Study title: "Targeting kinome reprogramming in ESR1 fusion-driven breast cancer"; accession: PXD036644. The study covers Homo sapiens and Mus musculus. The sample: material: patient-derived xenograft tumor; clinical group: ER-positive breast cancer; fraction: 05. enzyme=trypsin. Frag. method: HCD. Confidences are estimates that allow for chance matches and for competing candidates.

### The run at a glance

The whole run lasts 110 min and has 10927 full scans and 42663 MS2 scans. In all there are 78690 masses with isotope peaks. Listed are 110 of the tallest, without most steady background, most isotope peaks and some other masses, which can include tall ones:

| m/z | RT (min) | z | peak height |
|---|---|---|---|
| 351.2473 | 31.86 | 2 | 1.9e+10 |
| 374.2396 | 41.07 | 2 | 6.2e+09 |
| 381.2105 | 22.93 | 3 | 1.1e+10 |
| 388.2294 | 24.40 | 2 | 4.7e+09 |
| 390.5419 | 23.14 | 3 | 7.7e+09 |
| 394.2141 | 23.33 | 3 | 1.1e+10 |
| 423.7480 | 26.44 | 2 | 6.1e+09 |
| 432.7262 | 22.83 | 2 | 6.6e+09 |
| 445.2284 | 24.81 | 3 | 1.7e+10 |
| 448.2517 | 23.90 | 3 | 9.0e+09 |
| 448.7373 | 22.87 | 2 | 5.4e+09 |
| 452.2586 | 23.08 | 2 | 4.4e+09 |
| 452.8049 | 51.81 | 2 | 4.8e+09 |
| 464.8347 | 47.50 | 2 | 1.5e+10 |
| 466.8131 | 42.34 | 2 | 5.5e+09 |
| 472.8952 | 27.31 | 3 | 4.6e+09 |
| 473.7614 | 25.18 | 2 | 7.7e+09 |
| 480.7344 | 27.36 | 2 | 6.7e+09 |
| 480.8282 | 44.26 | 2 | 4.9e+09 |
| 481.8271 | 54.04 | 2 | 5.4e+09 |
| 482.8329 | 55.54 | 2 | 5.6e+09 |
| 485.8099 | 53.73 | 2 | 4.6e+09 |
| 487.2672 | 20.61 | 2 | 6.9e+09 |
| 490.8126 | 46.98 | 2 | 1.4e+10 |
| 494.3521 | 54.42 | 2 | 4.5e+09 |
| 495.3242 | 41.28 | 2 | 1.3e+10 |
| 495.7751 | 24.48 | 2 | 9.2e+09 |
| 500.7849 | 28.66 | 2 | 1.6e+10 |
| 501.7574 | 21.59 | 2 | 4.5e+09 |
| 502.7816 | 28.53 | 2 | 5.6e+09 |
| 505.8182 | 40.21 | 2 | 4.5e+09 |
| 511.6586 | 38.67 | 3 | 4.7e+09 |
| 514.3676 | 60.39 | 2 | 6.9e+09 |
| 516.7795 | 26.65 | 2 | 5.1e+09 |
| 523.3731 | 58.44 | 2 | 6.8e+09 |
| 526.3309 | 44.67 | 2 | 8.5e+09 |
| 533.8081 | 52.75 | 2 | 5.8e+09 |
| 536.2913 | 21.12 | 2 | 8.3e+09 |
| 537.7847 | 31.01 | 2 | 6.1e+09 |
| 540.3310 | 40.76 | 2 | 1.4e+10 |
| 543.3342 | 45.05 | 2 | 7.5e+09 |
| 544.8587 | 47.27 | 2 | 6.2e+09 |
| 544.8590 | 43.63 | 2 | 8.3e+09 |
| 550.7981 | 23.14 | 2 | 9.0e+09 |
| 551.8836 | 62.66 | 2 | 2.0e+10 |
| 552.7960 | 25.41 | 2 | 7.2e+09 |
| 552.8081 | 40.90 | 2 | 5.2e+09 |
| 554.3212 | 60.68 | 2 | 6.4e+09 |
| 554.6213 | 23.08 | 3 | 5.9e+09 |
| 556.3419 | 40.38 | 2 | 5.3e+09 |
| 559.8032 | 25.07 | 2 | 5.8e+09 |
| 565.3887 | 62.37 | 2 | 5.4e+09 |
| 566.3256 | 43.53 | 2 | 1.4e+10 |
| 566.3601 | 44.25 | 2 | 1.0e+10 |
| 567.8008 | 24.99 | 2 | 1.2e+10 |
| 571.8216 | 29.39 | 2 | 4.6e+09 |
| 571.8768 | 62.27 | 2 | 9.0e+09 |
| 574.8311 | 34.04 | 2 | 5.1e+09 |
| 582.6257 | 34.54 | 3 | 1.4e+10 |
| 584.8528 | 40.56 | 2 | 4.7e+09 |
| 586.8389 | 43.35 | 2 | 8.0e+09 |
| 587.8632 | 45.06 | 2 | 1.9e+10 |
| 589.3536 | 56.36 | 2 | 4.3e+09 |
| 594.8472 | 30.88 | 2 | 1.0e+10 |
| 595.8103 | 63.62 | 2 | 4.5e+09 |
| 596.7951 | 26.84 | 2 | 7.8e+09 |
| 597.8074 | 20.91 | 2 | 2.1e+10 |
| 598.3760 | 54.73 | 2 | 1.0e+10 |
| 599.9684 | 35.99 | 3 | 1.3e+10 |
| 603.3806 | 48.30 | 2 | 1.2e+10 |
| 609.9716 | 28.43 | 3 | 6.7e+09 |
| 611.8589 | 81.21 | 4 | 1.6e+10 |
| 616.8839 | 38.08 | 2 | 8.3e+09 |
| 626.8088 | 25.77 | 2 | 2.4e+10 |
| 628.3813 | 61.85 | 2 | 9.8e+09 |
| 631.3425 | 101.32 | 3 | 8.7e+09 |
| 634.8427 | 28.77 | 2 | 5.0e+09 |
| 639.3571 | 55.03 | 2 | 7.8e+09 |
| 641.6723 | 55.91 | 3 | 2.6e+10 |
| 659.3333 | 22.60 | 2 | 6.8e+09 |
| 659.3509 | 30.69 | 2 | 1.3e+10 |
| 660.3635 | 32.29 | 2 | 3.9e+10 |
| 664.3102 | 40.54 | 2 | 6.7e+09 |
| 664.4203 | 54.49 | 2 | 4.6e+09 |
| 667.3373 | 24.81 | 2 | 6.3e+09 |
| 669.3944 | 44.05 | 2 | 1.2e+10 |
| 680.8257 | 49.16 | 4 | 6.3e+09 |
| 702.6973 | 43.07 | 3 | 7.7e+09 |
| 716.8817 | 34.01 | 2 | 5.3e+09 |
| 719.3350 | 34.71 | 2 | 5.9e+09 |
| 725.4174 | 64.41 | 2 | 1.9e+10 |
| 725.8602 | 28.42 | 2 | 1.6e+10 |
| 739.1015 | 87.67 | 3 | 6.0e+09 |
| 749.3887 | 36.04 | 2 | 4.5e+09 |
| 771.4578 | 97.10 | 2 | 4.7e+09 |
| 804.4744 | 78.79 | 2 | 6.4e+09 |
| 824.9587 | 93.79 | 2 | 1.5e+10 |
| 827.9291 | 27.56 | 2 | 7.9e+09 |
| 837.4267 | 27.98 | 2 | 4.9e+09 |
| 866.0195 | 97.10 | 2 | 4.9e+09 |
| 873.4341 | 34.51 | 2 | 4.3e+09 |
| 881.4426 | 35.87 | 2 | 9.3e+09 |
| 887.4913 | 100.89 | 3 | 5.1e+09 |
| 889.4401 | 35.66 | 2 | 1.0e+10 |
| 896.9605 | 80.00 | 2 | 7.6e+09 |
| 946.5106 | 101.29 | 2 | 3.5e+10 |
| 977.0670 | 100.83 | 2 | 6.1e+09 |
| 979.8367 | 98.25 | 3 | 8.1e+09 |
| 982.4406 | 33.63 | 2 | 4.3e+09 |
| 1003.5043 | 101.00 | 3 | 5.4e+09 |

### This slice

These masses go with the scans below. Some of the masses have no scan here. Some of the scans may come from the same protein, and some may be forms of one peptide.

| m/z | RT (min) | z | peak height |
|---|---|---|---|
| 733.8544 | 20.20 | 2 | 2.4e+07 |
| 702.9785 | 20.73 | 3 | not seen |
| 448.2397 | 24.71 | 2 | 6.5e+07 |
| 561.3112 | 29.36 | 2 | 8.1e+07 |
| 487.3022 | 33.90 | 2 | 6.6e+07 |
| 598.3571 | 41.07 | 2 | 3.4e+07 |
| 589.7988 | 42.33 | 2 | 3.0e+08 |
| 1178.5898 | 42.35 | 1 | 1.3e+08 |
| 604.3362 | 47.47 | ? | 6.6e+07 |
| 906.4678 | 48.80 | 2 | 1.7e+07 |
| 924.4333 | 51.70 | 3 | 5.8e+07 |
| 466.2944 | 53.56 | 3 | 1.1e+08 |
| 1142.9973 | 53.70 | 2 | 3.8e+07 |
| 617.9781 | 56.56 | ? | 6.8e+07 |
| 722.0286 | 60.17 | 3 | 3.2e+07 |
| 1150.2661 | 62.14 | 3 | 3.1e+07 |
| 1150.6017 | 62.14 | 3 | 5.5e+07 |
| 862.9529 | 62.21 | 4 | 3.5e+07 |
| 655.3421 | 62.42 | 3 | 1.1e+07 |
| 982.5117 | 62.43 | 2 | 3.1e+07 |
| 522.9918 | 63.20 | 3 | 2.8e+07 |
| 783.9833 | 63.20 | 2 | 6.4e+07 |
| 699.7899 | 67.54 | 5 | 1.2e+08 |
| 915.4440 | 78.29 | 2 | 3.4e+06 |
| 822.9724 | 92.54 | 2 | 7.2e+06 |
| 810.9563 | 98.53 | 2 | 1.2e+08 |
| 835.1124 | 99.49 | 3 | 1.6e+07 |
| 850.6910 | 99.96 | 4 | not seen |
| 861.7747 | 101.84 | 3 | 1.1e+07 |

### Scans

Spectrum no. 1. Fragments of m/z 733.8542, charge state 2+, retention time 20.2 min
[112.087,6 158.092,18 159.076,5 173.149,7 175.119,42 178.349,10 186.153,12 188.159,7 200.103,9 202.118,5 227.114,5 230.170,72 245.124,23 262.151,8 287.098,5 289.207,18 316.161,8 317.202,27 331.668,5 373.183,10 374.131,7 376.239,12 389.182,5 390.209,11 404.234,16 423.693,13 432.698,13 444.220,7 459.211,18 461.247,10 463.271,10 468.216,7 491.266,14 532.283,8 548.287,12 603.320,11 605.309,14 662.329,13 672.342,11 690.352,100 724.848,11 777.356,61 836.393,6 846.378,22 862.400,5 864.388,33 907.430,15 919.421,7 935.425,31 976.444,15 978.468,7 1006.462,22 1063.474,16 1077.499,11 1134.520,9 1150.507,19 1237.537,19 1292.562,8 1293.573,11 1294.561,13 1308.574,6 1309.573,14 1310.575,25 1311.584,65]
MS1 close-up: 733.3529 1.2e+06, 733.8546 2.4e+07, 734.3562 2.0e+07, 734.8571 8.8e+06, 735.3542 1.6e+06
Peak identities:
175.12: y1 +R
262.15: y2 +S
390.21: y4 +GA
461.25: y5 +A
532.28: y6 +A
603.32: y7 +A
690.35: y8 +S
862.40: y10 +GD
919.42: y11 +G
976.44: y12 +G
1063.47: y13 +S
1150.51: y14 +S
317.20: b1 +(+229.16)-S
404.23: b2 +S
491.27: b3 +S
548.29: b4 +G
605.31: b5 +G
662.33: b6 +G
777.36: b7 +D
864.39: b8 +S
935.43: b9 +A
1006.46: b10 +A
1077.50: b11 +A
1134.52: b12 +G
158.09: y1-NH3
245.12: y2-NH3
316.16: y3-NH3
373.18: y4-NH3
444.22: y5-NH3
672.34: y8-H2O
846.38: b8-H2O
289.21: a1
376.24: a2
463.27: a3
836.39: a8
907.43: a9
978.47: a10
724.85: parent-H2O^2+
159.08: int. SA
200.10: int. AAG
287.10: int. GGGD
112.09: imm R-NH3
230.17: tag ion
Putative peptide: (+229.16)-SSSGGGDSAAAGASR
Posterior probability: 99%
Protein: Glycine dehydrogenase (decarboxylating), mitochondrial (GLDC, P23378)

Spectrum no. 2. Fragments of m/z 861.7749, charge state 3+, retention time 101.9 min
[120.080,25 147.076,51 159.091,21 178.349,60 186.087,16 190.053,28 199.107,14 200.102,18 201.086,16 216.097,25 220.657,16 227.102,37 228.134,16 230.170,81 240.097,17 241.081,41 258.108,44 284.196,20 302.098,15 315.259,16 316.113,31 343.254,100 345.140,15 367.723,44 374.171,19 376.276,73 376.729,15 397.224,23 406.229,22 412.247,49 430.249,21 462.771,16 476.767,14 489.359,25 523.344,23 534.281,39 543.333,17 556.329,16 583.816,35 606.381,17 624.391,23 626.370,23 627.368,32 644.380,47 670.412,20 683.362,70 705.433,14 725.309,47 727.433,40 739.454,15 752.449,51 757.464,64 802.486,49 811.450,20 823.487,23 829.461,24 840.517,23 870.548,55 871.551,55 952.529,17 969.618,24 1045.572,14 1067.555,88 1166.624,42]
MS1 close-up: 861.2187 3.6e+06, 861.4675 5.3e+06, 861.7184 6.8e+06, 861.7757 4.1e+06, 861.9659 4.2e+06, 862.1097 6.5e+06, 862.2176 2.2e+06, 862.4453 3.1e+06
Peak identities:
147.08: y1 +Q
343.25: b1 +(+229.16)-L
624.39: b4 +PPS
752.45: b5 +Q
823.49: b6 +A
952.53: b7 +E
1067.56: b8 +D
1166.62: b9 +V
258.11: y2-H2O
606.38: b4-H2O
315.26: a1
284.20: int. ALV
316.11: int. AED
345.14: int. SQE
230.17: tag ion
Putative peptide: (+229.16)-LPPSQAEDVQAALVALMSQEEQ
Posterior probability: 90%
Protein: GDP-D-glucose phosphorylase 1 (GDPGP1, Q6ZNW5)

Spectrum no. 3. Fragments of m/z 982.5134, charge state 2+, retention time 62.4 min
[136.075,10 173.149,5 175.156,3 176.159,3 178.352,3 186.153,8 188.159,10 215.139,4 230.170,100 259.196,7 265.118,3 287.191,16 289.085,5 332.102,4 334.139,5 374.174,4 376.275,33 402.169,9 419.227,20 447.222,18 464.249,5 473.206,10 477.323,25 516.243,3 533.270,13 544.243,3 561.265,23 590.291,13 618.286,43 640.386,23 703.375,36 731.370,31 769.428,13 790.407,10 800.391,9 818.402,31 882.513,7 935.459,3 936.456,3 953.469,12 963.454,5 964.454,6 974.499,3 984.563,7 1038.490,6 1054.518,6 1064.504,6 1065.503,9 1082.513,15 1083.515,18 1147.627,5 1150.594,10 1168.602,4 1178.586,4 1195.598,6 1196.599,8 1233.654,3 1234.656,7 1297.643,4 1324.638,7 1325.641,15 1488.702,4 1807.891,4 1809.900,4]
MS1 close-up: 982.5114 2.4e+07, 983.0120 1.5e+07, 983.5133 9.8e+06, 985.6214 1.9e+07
Peak identities:
376.28: y1 +K(+229.16)
477.32: y2 +T
640.39: y3 +Y
769.43: y4 +E
882.51: y5 +L
1233.65: y8 +SYT
287.19: b1 +(+229.16)-G
447.22: b2 +C(+57.02)
561.27: b3 +N
618.29: b4 +G
731.37: b5 +L
818.40: b6 +S
1082.51: b8 +YT
1195.60: b9 +L
1324.64: b10 +E
544.24: b3-NH3
800.39: b6-H2O
963.45: b7-H2O
1064.50: b8-H2O
259.20: a1
419.23: a2
533.27: a3
590.29: a4
703.38: a5
790.41: a6
1054.52: a8
215.14: int. TL
265.12: int. YT
332.10: int. C(+57.02)NG
136.08: imm Y
230.17: tag ion
964.45: b7-H2O isotope
1083.52: b8 isotope
Putative peptide: (+229.16)-GC(+57.02)NGLSYTLEYTK(+229.16)
Posterior probability: 99%
Protein: Iron-sulfur cluster assembly 1 homolog, mitochondrial (ISCA1, Q9BUE6)

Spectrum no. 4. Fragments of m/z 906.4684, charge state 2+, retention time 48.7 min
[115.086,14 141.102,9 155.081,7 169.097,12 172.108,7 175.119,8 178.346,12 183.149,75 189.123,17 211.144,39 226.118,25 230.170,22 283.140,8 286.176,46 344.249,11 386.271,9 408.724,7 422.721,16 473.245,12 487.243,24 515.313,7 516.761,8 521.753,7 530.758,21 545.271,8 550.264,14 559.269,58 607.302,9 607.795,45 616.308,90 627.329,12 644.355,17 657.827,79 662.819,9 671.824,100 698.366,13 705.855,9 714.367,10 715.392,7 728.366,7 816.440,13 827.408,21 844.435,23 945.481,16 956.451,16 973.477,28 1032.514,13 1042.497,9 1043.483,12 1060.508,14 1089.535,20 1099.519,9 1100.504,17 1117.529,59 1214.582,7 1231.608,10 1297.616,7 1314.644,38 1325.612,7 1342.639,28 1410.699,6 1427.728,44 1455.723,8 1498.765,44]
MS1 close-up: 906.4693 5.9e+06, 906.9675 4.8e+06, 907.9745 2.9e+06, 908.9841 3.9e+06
Peak identities:
189.12: y2 +LG
286.18: y3 +P
1297.62: y13
386.27: b1 +(+229.16)-R
515.31: b2 +E
644.36: b3 +E
715.39: b4 +A
844.44: b5 +E
973.48: b6 +E
1060.51: b7 +S
530.76: b7^2+
1117.53: b8 +G
559.27: b8^2+
1214.58: b9 +P
607.80: b9^2+
1342.64: b10 +Q
671.82: b10^2+
1455.72: b11 +L
728.37: b11^2+
627.33: b3-NH3
698.37: b4-NH3
827.41: b5-NH3
956.45: b6-NH3
1042.50: b7-H2O
1043.48: b7-NH3
521.75: b7-H2O^2+
1099.52: b8-H2O
1100.50: b8-NH3
550.26: b8-H2O^2+
1325.61: b10-NH3
662.82: b10-H2O^2+
816.44: a5
945.48: a6
1032.51: a7
1089.54: a8
1314.64: a10
1427.73: a11
141.10: int. AP-CO
155.08: int. GP
169.10: int. AP
183.15: int. PL-CO
211.14: int. PL
226.12: int. PQ
283.14: int. GPQ
230.17: tag ion
Putative peptide: (+229.16)-REEAEESGPQLAPLG
Posterior probability: 99%
Protein: EF-hand domain-containing protein D1 (EFHD1, Q9BUP0)

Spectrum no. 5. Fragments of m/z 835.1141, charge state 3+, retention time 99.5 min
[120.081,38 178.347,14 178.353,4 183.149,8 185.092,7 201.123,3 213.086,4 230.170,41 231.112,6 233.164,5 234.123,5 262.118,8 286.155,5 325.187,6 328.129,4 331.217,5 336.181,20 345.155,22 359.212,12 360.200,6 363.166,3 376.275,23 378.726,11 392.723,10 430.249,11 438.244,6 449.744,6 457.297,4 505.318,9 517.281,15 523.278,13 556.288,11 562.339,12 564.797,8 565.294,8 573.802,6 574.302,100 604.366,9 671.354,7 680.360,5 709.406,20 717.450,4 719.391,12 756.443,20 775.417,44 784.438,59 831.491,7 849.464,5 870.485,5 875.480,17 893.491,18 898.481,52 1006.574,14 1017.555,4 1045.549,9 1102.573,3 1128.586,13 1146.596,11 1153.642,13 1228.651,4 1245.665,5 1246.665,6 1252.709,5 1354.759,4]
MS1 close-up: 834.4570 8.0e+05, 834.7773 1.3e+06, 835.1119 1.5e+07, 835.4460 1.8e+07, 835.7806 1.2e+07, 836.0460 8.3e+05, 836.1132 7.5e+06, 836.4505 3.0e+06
Peak identities:
376.28: y1 +K(+229.16)
680.36: y4 +GC(+57.02)S
457.30: b2 +(+229.16)-NL
604.37: b3 +F
717.45: b4 +I
831.49: b5 +N
120.08: imm F
230.17: tag ion
Putative peptide: (+229.16)-NLFINPSPLPDLSWGC(+57.02)SK(+229.16)
Posterior probability: 90%
Protein: G1/S-specific cyclin-E2 (CCNE2, O96020)

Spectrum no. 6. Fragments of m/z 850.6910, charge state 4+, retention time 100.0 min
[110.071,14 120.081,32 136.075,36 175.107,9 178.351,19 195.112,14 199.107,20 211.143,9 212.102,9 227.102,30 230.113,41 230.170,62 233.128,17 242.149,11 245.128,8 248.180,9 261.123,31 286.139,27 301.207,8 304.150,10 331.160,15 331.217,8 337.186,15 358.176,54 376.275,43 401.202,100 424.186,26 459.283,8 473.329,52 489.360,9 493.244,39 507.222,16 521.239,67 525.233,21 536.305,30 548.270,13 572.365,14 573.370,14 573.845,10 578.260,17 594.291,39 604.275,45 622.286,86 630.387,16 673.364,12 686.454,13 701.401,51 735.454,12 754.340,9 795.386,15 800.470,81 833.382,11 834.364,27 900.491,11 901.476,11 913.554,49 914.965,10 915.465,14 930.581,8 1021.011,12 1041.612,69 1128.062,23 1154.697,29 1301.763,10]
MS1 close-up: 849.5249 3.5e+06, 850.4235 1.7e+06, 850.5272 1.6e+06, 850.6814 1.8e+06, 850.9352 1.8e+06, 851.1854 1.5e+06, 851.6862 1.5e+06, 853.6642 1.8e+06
Peak identities: -
Putative peptide: no peptide assigned

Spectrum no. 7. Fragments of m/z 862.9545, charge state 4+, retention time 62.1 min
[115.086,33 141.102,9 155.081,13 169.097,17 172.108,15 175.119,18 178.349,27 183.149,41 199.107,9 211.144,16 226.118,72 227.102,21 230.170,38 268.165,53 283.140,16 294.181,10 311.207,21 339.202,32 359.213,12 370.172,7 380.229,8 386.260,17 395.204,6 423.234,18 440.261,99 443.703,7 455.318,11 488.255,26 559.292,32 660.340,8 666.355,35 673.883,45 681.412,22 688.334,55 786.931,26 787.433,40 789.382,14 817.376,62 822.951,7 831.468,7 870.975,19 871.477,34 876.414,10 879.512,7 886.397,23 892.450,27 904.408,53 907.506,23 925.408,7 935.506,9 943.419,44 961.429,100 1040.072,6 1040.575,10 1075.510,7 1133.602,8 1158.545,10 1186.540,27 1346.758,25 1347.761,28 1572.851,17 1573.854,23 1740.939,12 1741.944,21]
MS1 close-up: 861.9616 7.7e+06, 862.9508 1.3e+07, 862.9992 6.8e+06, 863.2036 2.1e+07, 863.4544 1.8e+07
Peak identities:
175.12: y1 +R
172.11: y3^2+ +PA
440.26: y4 +P
666.36: y6 +PE
892.45: y8 +PE
1346.76: y10 +PK(+229.16)
673.88: y10^2+
1572.85: y12 +PE
786.93: y12^2+
1740.94: y14 +PA
870.98: y14^2+
1040.07: y18^2+
359.21: b1 +(+229.16)-E
488.26: b2 +E
559.29: b3 +A
688.33: b4 +E
817.38: b5 +E
904.41: b6 +S
961.43: b7 +G
1186.54: b9 +PQ
423.23: y4-NH3
886.40: b6-H2O
943.42: b7-H2O
660.34: a4
789.38: a5
876.41: a6
1158.55: a9
141.10: int. AP-CO
155.08: int. GP
169.10: int. AP
183.15: int. PL-CO
199.11: int. PE-CO
211.14: int. PL
226.12: int. PQ
227.10: int. PE
268.17: int. PLG
283.14: int. GPQ
339.20: int. PQL
370.17: int. SGPQ
455.32: int. PK(+229.16)
681.41: int. PEPK(+229.16)
907.51: int. PEPK(+229.16)PE
230.17: tag ion
787.43: y12^2+ isotope
871.48: y14^2+ isotope
1040.58: y18^2+ isotope
1347.76: y10 isotope
1573.85: y12 isotope
1741.94: y14 isotope
Putative peptide: (+229.16)-EEAEESGPQLAPLGAPAPEPK(+229.16)PEPEPPAR
Posterior probability: 99%
Protein: EF-hand domain-containing protein D1 (EFHD1, Q9BUP0)

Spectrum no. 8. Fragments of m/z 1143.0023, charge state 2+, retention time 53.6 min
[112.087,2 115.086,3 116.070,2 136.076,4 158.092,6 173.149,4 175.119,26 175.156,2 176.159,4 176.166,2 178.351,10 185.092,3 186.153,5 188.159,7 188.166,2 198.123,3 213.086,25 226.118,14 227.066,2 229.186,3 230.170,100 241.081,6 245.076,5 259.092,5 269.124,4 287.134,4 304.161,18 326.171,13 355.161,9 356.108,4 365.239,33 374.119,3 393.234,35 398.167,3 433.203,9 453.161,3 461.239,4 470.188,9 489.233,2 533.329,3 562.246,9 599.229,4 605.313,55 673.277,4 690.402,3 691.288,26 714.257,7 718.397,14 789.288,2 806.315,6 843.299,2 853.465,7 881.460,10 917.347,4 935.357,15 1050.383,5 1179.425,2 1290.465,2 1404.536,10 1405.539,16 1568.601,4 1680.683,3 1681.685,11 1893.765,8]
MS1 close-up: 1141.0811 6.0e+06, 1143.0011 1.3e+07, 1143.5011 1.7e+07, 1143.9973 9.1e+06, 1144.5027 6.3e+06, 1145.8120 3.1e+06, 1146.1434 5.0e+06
Peak identities:
175.12: y1 +R
304.16: y2 +E
433.20: y3 +E
562.25: y4 +E
691.29: y5 +E
806.32: y6 +D
935.36: y7 +E
1050.38: y8 +D
1179.43: y9 +E
1404.54: y11 +PQ
1680.68: y13 +LY
393.23: b1 +(+229.16)-Y
605.31: b3 +PD
718.40: b4 +L
881.46: b5 +Y
158.09: y1-NH3
287.13: y2-NH3
673.28: y5-H2O
789.29: y6-NH3
917.35: y7-H2O
1290.47: y10-NH3
365.24: a1
690.40: a4
853.47: a5
185.09: int. PD-CO
198.12: int. PQ-CO
213.09: int. PD
226.12: int. PQ
227.07: int. ED-H2O
241.08: int. EE-H2O
245.08: int. ED
259.09: int. EE
326.17: int. PDL
355.16: int. PQE
356.11: int. EDE-H2O
374.12: int. EDE
470.19: int. PQED
489.23: int. PDLY
599.23: int. PQEDE
714.26: int. PQEDED
112.09: imm R-NH3
136.08: imm Y
230.17: tag ion
1405.54: y11 isotope
Putative peptide: (+229.16)-YPDLYPQEDEDEEEER
Posterior probability: 99%
Protein: Mitochondrial intermembrane space import and assembly protein 40 (CHCHD4, Q8N4Q1)

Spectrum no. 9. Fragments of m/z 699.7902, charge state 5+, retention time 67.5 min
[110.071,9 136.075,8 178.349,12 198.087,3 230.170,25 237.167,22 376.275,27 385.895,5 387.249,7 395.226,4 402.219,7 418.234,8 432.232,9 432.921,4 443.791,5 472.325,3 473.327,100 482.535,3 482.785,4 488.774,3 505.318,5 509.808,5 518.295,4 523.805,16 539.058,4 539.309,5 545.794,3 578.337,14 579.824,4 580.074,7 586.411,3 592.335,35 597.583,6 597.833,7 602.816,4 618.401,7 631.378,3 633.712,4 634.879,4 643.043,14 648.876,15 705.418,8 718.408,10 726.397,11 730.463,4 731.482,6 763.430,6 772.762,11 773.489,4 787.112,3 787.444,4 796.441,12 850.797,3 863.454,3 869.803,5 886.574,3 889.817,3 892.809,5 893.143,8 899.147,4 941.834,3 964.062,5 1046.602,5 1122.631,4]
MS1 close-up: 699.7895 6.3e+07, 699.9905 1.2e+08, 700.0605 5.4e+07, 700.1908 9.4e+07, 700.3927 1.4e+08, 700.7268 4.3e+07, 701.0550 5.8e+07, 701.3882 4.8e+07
Peak identities:
376.28: y1 +K(+229.16)
473.33: y2 +P
237.17: y2^2+
586.41: y3 +L
730.46: y5 +GS
773.49: b3 +(+229.16)-K(+229.16)GE
387.25: b3^2+
886.57: b4 +I
443.79: b4^2+
1046.60: b5 +C(+57.02)
523.81: b5^2+
592.34: b6^2+ +H
395.23: b6^3+
648.88: b7^2+ +L
432.92: b7^3+
705.42: b8^2+ +L
964.06: b10^2+ +C(+57.02)K(+229.16)
643.04: b10^3+
718.41: b12^3+ +PE
772.76: b13^3+ +Y
796.44: b14^3+ +A
850.80: b15^3+ +Y
869.80: b16^3+ +G
518.30: int. C(+57.02)K(+229.16)
631.38: int. LC(+57.02)K(+229.16)
110.07: imm H
136.08: imm Y
230.17: tag ion
Putative peptide: (+229.16)-K(+229.16)GEIC(+57.02)HLLC(+57.02)K(+229.16)PEYAYGSAGSLPK(+229.16)
Posterior probability: 99%
Protein: Peptidyl-prolyl cis-trans isomerase FKBP5 (FKBP5, Q13451)
Probable co-eluting peptide: (+229.16)-GDPIGGHINNYLLEK(+229.16) [z=3] - b2 402.22, y2 505.32, y3 618.40, b6 726.40, y4 731.48, b7 863.45, y7 1122.63

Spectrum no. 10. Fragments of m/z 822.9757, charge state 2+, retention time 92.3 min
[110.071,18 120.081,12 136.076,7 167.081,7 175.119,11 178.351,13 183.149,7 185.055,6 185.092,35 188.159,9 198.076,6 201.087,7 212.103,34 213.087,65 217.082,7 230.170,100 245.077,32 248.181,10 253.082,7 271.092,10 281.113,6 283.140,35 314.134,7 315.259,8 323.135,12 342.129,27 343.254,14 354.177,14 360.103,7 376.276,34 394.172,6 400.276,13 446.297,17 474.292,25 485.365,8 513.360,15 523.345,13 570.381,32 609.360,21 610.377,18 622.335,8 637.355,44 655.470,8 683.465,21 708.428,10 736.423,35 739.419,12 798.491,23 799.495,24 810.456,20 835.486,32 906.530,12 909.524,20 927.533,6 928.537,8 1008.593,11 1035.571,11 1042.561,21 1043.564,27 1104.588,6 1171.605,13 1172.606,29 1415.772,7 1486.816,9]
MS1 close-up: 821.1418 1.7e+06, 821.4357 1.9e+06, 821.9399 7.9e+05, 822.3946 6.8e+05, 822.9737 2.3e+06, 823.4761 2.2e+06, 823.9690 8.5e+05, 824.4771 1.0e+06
Peak identities:
376.28: y1 +K(+229.16)
523.35: y2 +F
610.38: y3 +S
739.42: y4 +E
810.46: y5 +A
909.52: y6 +V
1008.59: y7 +V
474.29: b2 +(+229.16)-PF
637.36: b3 +Y
736.42: b4 +V
835.49: b5 +V
906.53: b6 +A
1035.57: b7 +E
1104.59: b8-H2O
446.30: a2
609.36: a3
708.43: a4
120.08: imm F
136.08: imm Y
230.17: tag ion
Putative peptide: (+229.16)-PFYVVAESFK(+229.16)
Posterior probability: 99%
Protein: Translation initiation factor eIF2B subunit alpha (EIF2B1, Q14232)

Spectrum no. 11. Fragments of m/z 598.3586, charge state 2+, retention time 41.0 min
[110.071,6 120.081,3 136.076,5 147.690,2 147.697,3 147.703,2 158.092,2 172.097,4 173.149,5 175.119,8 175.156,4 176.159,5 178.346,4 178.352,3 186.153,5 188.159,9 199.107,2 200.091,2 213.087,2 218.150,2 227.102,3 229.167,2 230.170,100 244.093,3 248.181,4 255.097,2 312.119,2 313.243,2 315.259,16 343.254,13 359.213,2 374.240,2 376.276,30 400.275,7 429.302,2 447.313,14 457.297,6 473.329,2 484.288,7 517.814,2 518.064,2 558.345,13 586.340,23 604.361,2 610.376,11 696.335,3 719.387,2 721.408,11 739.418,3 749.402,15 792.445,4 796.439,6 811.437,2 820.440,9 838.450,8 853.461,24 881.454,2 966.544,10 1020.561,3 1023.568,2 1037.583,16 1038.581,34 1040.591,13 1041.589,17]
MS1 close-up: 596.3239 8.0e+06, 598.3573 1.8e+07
Peak identities:
376.28: y1 +K(+229.16)
447.31: y2 +A
610.38: y3 +Y
739.42: y4 +E
796.44: y5 +G
853.46: y6 +G
343.25: b1 +(+229.16)-L
400.28: b2 +G
457.30: b3 +G
586.34: b4 +E
749.40: b5 +Y
820.44: b6 +A
721.41: y4-H2O
315.26: a1
429.30: a3
558.35: a4
792.45: a6
244.09: int. GGE
136.08: imm Y
230.17: tag ion
Putative peptide: (+229.16)-LGGEYAK(+229.16)
Posterior probability: 99%
Protein: NAD-dependent protein deacetylase sirtuin-1 (SIRT1, Q96EB6)

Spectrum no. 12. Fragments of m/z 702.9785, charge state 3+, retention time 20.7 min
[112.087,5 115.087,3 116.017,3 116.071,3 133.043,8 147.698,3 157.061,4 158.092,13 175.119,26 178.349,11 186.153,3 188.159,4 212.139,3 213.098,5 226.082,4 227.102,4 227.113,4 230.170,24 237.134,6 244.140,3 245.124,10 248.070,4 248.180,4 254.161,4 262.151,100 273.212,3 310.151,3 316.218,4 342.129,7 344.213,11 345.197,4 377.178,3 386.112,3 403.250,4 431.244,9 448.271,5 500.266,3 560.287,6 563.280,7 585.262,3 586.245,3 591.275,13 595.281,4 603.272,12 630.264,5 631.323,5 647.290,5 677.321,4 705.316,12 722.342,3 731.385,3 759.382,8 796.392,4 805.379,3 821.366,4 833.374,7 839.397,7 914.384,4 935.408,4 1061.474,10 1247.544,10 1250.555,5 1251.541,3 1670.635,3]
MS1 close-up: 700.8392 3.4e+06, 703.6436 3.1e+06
Peak identities: -
Putative peptide: no peptide assigned

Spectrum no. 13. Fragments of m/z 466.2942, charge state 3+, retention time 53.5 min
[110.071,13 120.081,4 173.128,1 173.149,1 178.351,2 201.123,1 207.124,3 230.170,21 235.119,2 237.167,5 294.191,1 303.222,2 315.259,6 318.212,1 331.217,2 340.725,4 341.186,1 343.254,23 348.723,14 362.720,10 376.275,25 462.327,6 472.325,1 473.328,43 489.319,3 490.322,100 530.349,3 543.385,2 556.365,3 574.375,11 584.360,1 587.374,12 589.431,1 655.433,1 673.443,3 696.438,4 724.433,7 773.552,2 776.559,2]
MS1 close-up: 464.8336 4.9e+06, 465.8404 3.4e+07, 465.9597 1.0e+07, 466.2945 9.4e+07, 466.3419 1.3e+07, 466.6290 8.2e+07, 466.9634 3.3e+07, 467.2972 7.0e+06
Peak identities:
376.28: y1 +K(+229.16)
473.33: y2 +P
237.17: y2^2+
574.38: y3 +T
673.44: y4 +V
343.25: b1 +(+229.16)-L
490.32: b2 +F
587.37: b3 +P
724.43: b4 +H
362.72: b4^2+
556.37: y3-H2O
655.43: y4-H2O
315.26: a1
462.33: a2
696.44: a4
173.13: int. VT-CO
201.12: int. VT
207.12: int. PH-CO
235.12: int. PH
110.07: imm H
120.08: imm F
230.17: tag ion
Putative peptide: (+229.16)-LFPHVTPK(+229.16)
Posterior probability: 99%
Protein: Ceramide transfer protein (Cert1, Q9EQG9, Mus musculus)

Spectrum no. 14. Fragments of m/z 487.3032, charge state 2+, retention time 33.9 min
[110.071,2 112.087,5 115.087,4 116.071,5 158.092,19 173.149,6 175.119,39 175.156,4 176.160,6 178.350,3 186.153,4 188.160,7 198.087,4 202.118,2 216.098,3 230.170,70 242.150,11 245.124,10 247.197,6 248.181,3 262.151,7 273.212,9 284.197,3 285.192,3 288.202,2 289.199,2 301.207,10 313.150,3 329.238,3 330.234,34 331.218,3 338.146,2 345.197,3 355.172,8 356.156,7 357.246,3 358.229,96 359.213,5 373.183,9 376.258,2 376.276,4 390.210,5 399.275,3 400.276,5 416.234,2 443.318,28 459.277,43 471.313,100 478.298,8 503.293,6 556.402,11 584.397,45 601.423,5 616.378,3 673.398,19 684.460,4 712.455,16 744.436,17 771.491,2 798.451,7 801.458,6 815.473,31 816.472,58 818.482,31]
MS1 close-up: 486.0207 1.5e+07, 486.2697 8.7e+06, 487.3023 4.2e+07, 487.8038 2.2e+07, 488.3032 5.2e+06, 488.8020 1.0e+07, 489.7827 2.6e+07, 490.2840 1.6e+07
Peak identities:
175.12: y1 +R
262.15: y2 +S
390.21: y3 +Q
503.29: y4 +L
616.38: y5 +L
673.40: y6 +G
301.21: b1 +(+229.16)-A
358.23: b2 +G
471.31: b3 +L
584.40: b4 +L
712.46: b5 +Q
158.09: y1-NH3
245.12: y2-NH3
373.18: y3-NH3
273.21: a1
330.23: a2
443.32: a3
556.40: a4
684.46: a5
478.30: parent-H2O^2+
198.09: int. QS-H2O
216.10: int. QS
242.15: int. LQ
284.20: int. GLL
112.09: imm R-NH3
230.17: tag ion
Putative peptide: (+229.16)-AGLLQSR
Posterior probability: 65%
Next best: (+229.16)-AGLIQSR (confidence 35%)
The I/L forms fit the peaks equally well.
Protein: SEC24 homolog B, COPII coat complex component (Sec24b, Q80ZX0, Mus musculus) (or a close relative)

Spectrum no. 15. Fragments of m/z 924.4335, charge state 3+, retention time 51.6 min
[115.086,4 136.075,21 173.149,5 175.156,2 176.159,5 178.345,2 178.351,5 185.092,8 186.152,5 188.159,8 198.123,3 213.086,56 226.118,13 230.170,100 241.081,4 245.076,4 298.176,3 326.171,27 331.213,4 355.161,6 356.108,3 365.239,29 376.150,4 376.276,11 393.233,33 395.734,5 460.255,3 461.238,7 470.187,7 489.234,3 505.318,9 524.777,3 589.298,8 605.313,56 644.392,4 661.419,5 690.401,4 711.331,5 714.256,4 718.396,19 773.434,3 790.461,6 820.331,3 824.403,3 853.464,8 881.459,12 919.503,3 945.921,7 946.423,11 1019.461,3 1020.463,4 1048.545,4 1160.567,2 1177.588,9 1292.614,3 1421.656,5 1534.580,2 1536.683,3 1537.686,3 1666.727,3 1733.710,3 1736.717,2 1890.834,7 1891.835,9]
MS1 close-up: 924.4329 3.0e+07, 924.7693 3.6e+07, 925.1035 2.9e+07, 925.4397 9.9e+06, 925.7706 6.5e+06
Compared with scan 8, the neutral mass is about 486.29 Da heavier. The peaks in common include that scan's b1, b3, b4 and b5. Shifted by that mass: scan 8's y1 to 661.42 (y3 here), y2 to 790.46 (y4 here), y3 to 919.50 (y5 here), y4 to 1048.55 (y6 here), y5 to 1177.59 (y7 here).
Peak identities:
376.28: y1 +K(+229.16)
505.32: y2 +E
661.42: y3 +R
331.21: y3^2+
790.46: y4 +E
395.73: y4^2+
919.50: y5 +E
460.26: y5^2+
1048.55: y6 +E
524.78: y6^2+
1177.59: y7 +E
589.30: y7^2+
1292.61: y8 +D
1421.66: y9 +E
711.33: y9^2+
1536.68: y10 +D
1890.83: y13 +PQE
945.92: y13^2+
393.23: b1 +(+229.16)-Y
605.31: b3 +PD
718.40: b4 +L
881.46: b5 +Y
644.39: y3-NH3
773.43: y4-NH3
1160.57: y7-NH3
365.24: a1
690.40: a4
853.46: a5
185.09: int. PD-CO
198.12: int. PQ-CO
213.09: int. PD
226.12: int. PQ
245.08: int. ED
326.17: int. PDL
355.16: int. PQE
470.19: int. PQED
489.23: int. PDLY
714.26: int. PQEDED
136.08: imm Y
230.17: tag ion
946.42: y13^2+ isotope
1537.69: y10 isotope
1891.84: y13 isotope
Putative peptide: (+229.16)-YPDLYPQEDEDEEEEREK(+229.16)
Posterior probability: 99%
Protein: Mitochondrial intermembrane space import and assembly protein 40 (CHCHD4, Q8N4Q1)

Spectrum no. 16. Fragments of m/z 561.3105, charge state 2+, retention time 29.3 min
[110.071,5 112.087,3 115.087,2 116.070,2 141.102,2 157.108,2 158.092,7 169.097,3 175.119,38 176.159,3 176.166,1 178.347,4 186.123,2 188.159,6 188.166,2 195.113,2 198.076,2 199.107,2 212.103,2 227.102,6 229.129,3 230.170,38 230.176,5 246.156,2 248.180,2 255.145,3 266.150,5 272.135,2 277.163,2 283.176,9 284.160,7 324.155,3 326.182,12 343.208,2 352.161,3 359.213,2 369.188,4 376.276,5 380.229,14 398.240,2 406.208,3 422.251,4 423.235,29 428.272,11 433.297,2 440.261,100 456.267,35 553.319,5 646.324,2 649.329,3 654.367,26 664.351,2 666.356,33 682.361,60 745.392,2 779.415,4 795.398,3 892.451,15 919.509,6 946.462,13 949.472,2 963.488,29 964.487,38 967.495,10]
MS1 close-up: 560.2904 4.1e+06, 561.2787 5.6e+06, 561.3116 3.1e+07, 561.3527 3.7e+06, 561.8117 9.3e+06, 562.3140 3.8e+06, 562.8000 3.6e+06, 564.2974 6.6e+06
Compared with scan 7, this peptide measures about 2327.18 Da lighter. Shared peaks include that scan's y1, y4 and y6.
Peak identities:
175.12: y1 +R
246.16: y2 +A
343.21: y3 +P
440.26: y4 +P
666.36: y6 +PE
795.40: y7 +E
456.27: b2 +(+229.16)-PE
553.32: b3 +P
682.36: b4 +E
779.42: b5 +P
157.11: y1-H2O
158.09: y1-NH3
229.13: y2-NH3
326.18: y3-NH3
422.25: y4-H2O
423.24: y4-NH3
649.33: y6-NH3
664.35: b4-H2O
428.27: a2
654.37: a4
141.10: int. PA-CO
169.10: int. PA
195.11: int. PP
199.11: int. EP-CO
227.10: int. EP
266.15: int. PPA
324.16: int. PEP
112.09: imm R-NH3
230.17: tag ion
Putative peptide: (+229.16)-PEPEPPAR
Posterior probability: 99%
Protein: EF-hand domain-containing protein D1 (EFHD1, Q9BUP0)

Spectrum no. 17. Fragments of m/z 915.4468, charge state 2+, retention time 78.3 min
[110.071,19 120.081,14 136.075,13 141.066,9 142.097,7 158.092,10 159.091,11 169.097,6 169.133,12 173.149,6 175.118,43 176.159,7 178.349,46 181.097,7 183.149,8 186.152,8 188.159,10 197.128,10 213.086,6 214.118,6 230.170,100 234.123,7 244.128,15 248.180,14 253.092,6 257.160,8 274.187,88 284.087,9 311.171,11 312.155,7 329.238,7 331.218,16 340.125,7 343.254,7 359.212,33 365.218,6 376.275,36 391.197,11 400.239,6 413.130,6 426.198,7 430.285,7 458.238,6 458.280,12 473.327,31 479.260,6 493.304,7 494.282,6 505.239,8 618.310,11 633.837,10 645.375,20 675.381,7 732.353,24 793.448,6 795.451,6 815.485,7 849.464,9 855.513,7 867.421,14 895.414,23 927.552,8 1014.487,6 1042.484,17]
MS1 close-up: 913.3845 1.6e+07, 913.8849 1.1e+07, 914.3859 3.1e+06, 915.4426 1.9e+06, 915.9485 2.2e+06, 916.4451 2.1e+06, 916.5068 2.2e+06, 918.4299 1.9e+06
Peak identities:
175.12: y1 +R
274.19: y2 +V
359.21: b1 +(+229.16)-E
458.28: b2 +V
618.31: b3 +C(+57.02)
732.35: b4 +N
895.41: b5 +Y
1042.48: b6 +F
158.09: y1-NH3
257.16: y2-NH3
331.22: a1
430.29: a2
867.42: a5
1014.49: a6
120.08: imm F
136.08: imm Y
159.09: imm W
230.17: tag ion
Putative peptide: (+229.16)-EVC(+57.02)NYFWNVDVR
Posterior probability: 99%
Protein: Ceramide transfer protein (Cert1, Q9EQG9, Mus musculus)

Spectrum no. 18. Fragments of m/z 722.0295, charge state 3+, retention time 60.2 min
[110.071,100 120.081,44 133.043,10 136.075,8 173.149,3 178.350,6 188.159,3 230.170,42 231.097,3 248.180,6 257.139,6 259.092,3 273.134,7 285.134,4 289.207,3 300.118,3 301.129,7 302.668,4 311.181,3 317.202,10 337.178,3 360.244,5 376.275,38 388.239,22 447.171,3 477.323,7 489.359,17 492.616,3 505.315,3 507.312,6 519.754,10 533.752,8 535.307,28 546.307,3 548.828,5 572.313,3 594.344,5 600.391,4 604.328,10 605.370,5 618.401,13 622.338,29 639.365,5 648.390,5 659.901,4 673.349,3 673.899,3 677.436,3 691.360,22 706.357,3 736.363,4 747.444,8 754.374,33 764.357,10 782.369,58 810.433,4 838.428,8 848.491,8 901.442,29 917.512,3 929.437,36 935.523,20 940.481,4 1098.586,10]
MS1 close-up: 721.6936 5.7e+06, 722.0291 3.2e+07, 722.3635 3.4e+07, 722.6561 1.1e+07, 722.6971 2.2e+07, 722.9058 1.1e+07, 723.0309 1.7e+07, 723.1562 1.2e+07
Peak identities:
376.28: y1 +K(+229.16)
489.36: y2 +I
618.40: y3 +E
747.44: y4 +E
848.49: y5 +T
935.52: y6 +S
1098.59: y7 +Y
317.20: b1 +(+229.16)-S
388.24: b2 +A
535.31: b3 +F
622.34: b4 +S
782.37: b5 +C(+57.02)
929.44: b6 +F
533.75: b7^2+ +H
600.39: y3-H2O
917.51: y6-H2O
604.33: b4-H2O
764.36: b5-H2O
289.21: a1
360.24: a2
507.31: a3
594.34: a4
754.37: a5
901.44: a6
231.10: int. TE
257.14: int. FH-CO
259.09: int. EE
273.13: int. HY-CO
285.13: int. FH
301.13: int. HY
447.17: int. STEE
110.07: imm H
120.08: imm F
133.04: imm C(cam)
136.08: imm Y
230.17: tag ion
Putative peptide: (+229.16)-SAFSC(+57.02)FHYSTEEIK(+229.16)
Posterior probability: 99%
Protein: Mitochondrial intermembrane space import and assembly protein 40 (CHCHD4, Q8N4Q1)

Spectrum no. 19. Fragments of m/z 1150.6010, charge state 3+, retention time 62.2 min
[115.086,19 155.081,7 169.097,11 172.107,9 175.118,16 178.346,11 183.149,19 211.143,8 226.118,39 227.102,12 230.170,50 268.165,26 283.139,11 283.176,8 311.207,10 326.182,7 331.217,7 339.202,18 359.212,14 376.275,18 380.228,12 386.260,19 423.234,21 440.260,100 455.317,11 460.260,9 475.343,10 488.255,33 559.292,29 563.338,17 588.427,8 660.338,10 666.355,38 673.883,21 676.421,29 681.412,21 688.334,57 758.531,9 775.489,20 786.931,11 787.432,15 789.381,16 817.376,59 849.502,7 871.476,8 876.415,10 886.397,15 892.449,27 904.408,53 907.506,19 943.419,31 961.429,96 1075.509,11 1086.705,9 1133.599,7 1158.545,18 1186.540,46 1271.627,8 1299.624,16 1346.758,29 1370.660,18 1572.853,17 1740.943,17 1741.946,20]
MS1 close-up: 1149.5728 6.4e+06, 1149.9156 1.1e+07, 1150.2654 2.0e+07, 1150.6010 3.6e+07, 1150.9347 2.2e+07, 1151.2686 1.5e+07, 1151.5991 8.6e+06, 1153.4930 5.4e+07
Peak identities:
175.12: y1 +R
172.11: y3^2+ +PA
440.26: y4 +P
666.36: y6 +PE
892.45: y8 +PE
1346.76: y10 +PK(+229.16)
673.88: y10^2+
1572.85: y12 +PE
786.93: y12^2+
1740.94: y14 +PA
359.21: b1 +(+229.16)-E
488.26: b2 +E
559.29: b3 +A
688.33: b4 +E
817.38: b5 +E
904.41: b6 +S
961.43: b7 +G
1186.54: b9 +PQ
1299.62: b10 +L
1370.66: b11 +A
326.18: y3-NH3
423.23: y4-NH3
886.40: b6-H2O
943.42: b7-H2O
331.22: a1
460.26: a2
660.34: a4
789.38: a5
876.42: a6
1158.55: a9
1271.63: a10
155.08: int. GP
169.10: int. AP
183.15: int. PL-CO
211.14: int. PL
226.12: int. PQ
227.10: int. PE
268.17: int. PLG
283.14: int. GPQ
339.20: int. PQL
455.32: int. PK(+229.16)
681.41: int. PEPK(+229.16)
849.50: int. PAPEPK(+229.16)
907.51: int. PEPK(+229.16)PE
230.17: tag ion
787.43: y12^2+ isotope
1741.95: y14 isotope
Putative peptide: (+229.16)-EEAEESGPQLAPLGAPAPEPK(+229.16)PEPEPPAR at M+1
Posterior probability: 99%
Protein: EF-hand domain-containing protein D1 (EFHD1, Q9BUP0)

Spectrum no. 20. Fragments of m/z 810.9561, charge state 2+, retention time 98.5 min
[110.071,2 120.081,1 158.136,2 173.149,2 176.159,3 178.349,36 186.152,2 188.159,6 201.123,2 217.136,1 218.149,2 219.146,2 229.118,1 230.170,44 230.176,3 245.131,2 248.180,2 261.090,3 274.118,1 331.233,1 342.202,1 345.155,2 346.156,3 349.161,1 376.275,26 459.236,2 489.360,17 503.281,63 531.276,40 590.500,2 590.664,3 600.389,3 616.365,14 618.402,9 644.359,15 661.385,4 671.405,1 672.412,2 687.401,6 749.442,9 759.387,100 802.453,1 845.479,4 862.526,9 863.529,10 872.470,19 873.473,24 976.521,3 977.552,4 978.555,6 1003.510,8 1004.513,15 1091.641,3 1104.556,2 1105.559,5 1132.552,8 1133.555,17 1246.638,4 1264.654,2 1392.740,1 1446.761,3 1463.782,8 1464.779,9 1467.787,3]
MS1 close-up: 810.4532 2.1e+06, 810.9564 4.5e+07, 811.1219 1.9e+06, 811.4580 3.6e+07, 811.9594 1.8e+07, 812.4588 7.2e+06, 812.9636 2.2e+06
Peak identities:
376.28: y1 +K(+229.16)
489.36: y2 +L
618.40: y3 +E
749.44: y4 +M
862.53: y5 +L
977.55: y6 +D
531.28: b3 +(+229.16)-D(-18.01)GF
644.36: b4 +I
759.39: b5 +D
872.47: b6 +L
1003.51: b7 +M
1132.55: b8 +E
600.39: y3-H2O
503.28: a3
616.37: a4
1104.56: a8
201.12: int. ID-CO
217.14: int. LM-CO
229.12: int. ID
245.13: int. LM
261.09: int. ME
342.20: int. IDL
120.08: imm F
230.17: tag ion
Putative peptide: (+229.16)-D(-18.01)GFIDLMELK(+229.16)
Posterior probability: 85%
Next best: none of these (confidence 15%)
Protein: EF-hand domain-containing protein D1 (EFHD1, Q9BUP0) (or a close relative)

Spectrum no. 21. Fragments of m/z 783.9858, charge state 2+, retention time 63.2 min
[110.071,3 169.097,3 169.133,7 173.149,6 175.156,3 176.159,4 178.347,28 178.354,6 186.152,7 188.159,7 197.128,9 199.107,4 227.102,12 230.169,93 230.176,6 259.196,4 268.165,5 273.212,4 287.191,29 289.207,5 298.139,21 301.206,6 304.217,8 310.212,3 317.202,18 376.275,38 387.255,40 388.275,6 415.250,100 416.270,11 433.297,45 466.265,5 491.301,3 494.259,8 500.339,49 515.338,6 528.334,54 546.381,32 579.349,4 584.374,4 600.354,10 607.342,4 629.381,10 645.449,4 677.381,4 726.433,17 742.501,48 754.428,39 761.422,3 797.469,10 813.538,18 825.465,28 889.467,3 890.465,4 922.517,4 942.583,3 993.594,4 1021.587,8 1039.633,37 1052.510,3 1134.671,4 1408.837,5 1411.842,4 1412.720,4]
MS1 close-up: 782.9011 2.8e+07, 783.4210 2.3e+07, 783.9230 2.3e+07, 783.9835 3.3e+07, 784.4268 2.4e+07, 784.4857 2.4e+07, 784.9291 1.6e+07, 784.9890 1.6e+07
Peak identities:
376.28: y1 +K(+229.16)
433.30: y2 +G
546.38: y3 +I
645.45: y4 +V
742.50: y5 +P
813.54: y6 +A
942.58: y7 +E
1039.63: y8 +P
287.19: b1 +(+229.16)-G
415.25: b2 +Q
528.33: b3 +L
754.43: b5 +PE
825.47: b6 +A
922.52: b7 +P
1021.59: b8 +V
1134.67: b9 +I
416.27: y2-NH3
259.20: a1
387.26: a2
500.34: a3
726.43: a5
797.47: a6
993.59: a8
169.10: int. AP
169.13: int. PV-CO
197.13: int. PV
199.11: int. PE-CO
227.10: int. PE
268.17: int. APV
298.14: int. PEA
310.21: int. PVI
494.26: int. PEAPV
607.34: int. PEAPVI
230.17: tag ion
Putative peptide: (+229.16)-GQLPEAPVIGK(+229.16)
Posterior probability: 99%
Protein: Double-stranded RNA-specific adenosine deaminase (ADAR, P55265)
Probable co-eluting peptide: (+229.16)-SVVNMEWDK(+229.16) [z=2] - y2 491.30, b3 515.34, b4 629.38, y3 677.38, b6 889.47

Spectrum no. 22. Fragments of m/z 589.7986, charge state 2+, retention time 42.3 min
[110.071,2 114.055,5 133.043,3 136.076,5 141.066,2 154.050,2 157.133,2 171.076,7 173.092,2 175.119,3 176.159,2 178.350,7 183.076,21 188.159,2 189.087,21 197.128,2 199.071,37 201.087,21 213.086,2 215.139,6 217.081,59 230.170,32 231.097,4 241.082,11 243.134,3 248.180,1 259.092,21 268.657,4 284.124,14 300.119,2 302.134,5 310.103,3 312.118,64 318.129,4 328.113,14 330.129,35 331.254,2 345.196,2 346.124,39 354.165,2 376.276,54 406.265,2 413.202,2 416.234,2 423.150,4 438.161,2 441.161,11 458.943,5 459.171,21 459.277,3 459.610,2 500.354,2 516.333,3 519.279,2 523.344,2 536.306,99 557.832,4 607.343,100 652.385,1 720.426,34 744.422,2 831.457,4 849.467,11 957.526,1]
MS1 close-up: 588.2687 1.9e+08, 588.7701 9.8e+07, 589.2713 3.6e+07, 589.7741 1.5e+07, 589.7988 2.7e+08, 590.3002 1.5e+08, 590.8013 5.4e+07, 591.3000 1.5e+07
Peak identities:
376.28: y1 +K(+229.16)
536.31: y2 +C(+57.02)
607.34: y3 +A
720.43: y4 +L
849.47: y5 +E
114.06: b1 +(+42.01)-A
201.09: b2 +S
330.13: b3 +E
459.17: b4 +E
519.28: y2-NH3
831.46: y5-H2O
416.23: y5-H2O^2+
183.08: b2-H2O
312.12: b3-H2O
441.16: b4-H2O
173.09: a2
302.13: a3
189.09: int. SE-CO
199.07: int. SE-H2O
215.14: int. EL-CO
217.08: int. SE
231.10: int. EE-CO
241.08: int. EE-H2O
243.13: int. EL
259.09: int. EE
328.11: int. SEE-H2O
346.12: int. SEE
133.04: imm C(cam)
230.17: tag ion
Putative peptide: (+42.01)-ASEELAC(+57.02)K(+229.16)
Posterior probability: 99%
Protein: EF-hand domain-containing protein D1 (EFHD1, Q9BUP0)

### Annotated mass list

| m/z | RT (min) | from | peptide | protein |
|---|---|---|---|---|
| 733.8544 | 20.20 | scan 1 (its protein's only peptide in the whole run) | (+229.16)-SSSGGGDSAAAGASR | GLDC (rests on one peptide) |
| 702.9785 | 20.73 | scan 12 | unlabelled | - |
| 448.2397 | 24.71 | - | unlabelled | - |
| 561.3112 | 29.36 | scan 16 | (+229.16)-PEPEPPAR | EFHD1 |
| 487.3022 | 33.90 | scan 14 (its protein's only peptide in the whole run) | (+229.16)-AGLLQSR (I or L uncertain) | Sec24b (or a close relative) (rests on one peptide) |
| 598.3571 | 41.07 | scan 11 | (+229.16)-LGGEYAK(+229.16) | SIRT1 |
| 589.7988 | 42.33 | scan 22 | (+42.01)-ASEELAC(+57.02)K(+229.16) | EFHD1 |
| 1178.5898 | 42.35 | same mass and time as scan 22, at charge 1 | (+42.01)-ASEELAC(+57.02)K(+229.16) | EFHD1 |
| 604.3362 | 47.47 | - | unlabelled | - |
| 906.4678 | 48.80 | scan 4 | (+229.16)-REEAEESGPQLAPLG | EFHD1 |
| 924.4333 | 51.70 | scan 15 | (+229.16)-YPDLYPQEDEDEEEEREK(+229.16) | CHCHD4 |
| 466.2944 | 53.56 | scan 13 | (+229.16)-LFPHVTPK(+229.16) | Cert1 |
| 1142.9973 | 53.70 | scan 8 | (+229.16)-YPDLYPQEDEDEEEER | CHCHD4 |
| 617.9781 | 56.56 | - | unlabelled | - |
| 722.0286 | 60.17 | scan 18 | (+229.16)-SAFSC(+57.02)FHYSTEEIK(+229.16) | CHCHD4 |
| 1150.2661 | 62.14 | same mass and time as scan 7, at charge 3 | (+229.16)-EEAEESGPQLAPLGAPAPEPK(+229.16)PEPEPPAR | EFHD1 |
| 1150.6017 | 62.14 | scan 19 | (+229.16)-EEAEESGPQLAPLGAPAPEPK(+229.16)PEPEPPAR at M+1 | EFHD1 |
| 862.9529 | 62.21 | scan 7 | (+229.16)-EEAEESGPQLAPLGAPAPEPK(+229.16)PEPEPPAR | EFHD1 |
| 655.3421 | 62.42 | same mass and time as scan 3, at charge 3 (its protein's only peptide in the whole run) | (+229.16)-GC(+57.02)NGLSYTLEYTK(+229.16) | ISCA1 (rests on one peptide) |
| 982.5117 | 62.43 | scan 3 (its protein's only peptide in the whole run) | (+229.16)-GC(+57.02)NGLSYTLEYTK(+229.16) | ISCA1 (rests on one peptide) |
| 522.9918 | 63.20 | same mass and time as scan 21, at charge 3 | (+229.16)-GQLPEAPVIGK(+229.16) | ADAR |
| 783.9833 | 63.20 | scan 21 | (+229.16)-GQLPEAPVIGK(+229.16) | ADAR |
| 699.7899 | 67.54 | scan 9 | (+229.16)-K(+229.16)GEIC(+57.02)HLLC(+57.02)K(+229.16)PEYAYGSAGSLPK(+229.16) | FKBP5 |
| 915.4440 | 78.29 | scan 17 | (+229.16)-EVC(+57.02)NYFWNVDVR | Cert1 |
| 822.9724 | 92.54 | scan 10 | (+229.16)-PFYVVAESFK(+229.16) | EIF2B1 |
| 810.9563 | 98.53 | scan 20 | (+229.16)-D(-18.01)GFIDLMELK(+229.16) | EFHD1 (or a close relative) |
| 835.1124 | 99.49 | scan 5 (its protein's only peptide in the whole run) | (+229.16)-NLFINPSPLPDLSWGC(+57.02)SK(+229.16) | CCNE2 (rests on one peptide) |
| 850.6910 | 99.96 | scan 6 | unlabelled | - |
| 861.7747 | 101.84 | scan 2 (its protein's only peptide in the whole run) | (+229.16)-LPPSQAEDVQAALVALMSQEEQ | GDPGP1 (rests on one peptide) |

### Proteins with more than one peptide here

- Scans 4, 7, 16, 19, 20 and 22: 5 peptides of EF-hand domain-containing protein D1 (EFHD1, Q9BUP0). These scans cover residues 2-9, 16-45 and 107-116 of its 239 residues. 1 of the peptides could also come from a close relative.
- Scans 8, 15 and 18: 3 peptides of Mitochondrial intermembrane space import and assembly protein 40 (CHCHD4, Q8N4Q1). These scans cover residues 70-83 and 101-118 of its 142 residues.
- Scans 13 and 17: 2 peptides of Ceramide transfer protein (Cert1, Q9EQG9, Mus musculus). These scans cover residues 227-234 and 457-468 of its 624 residues.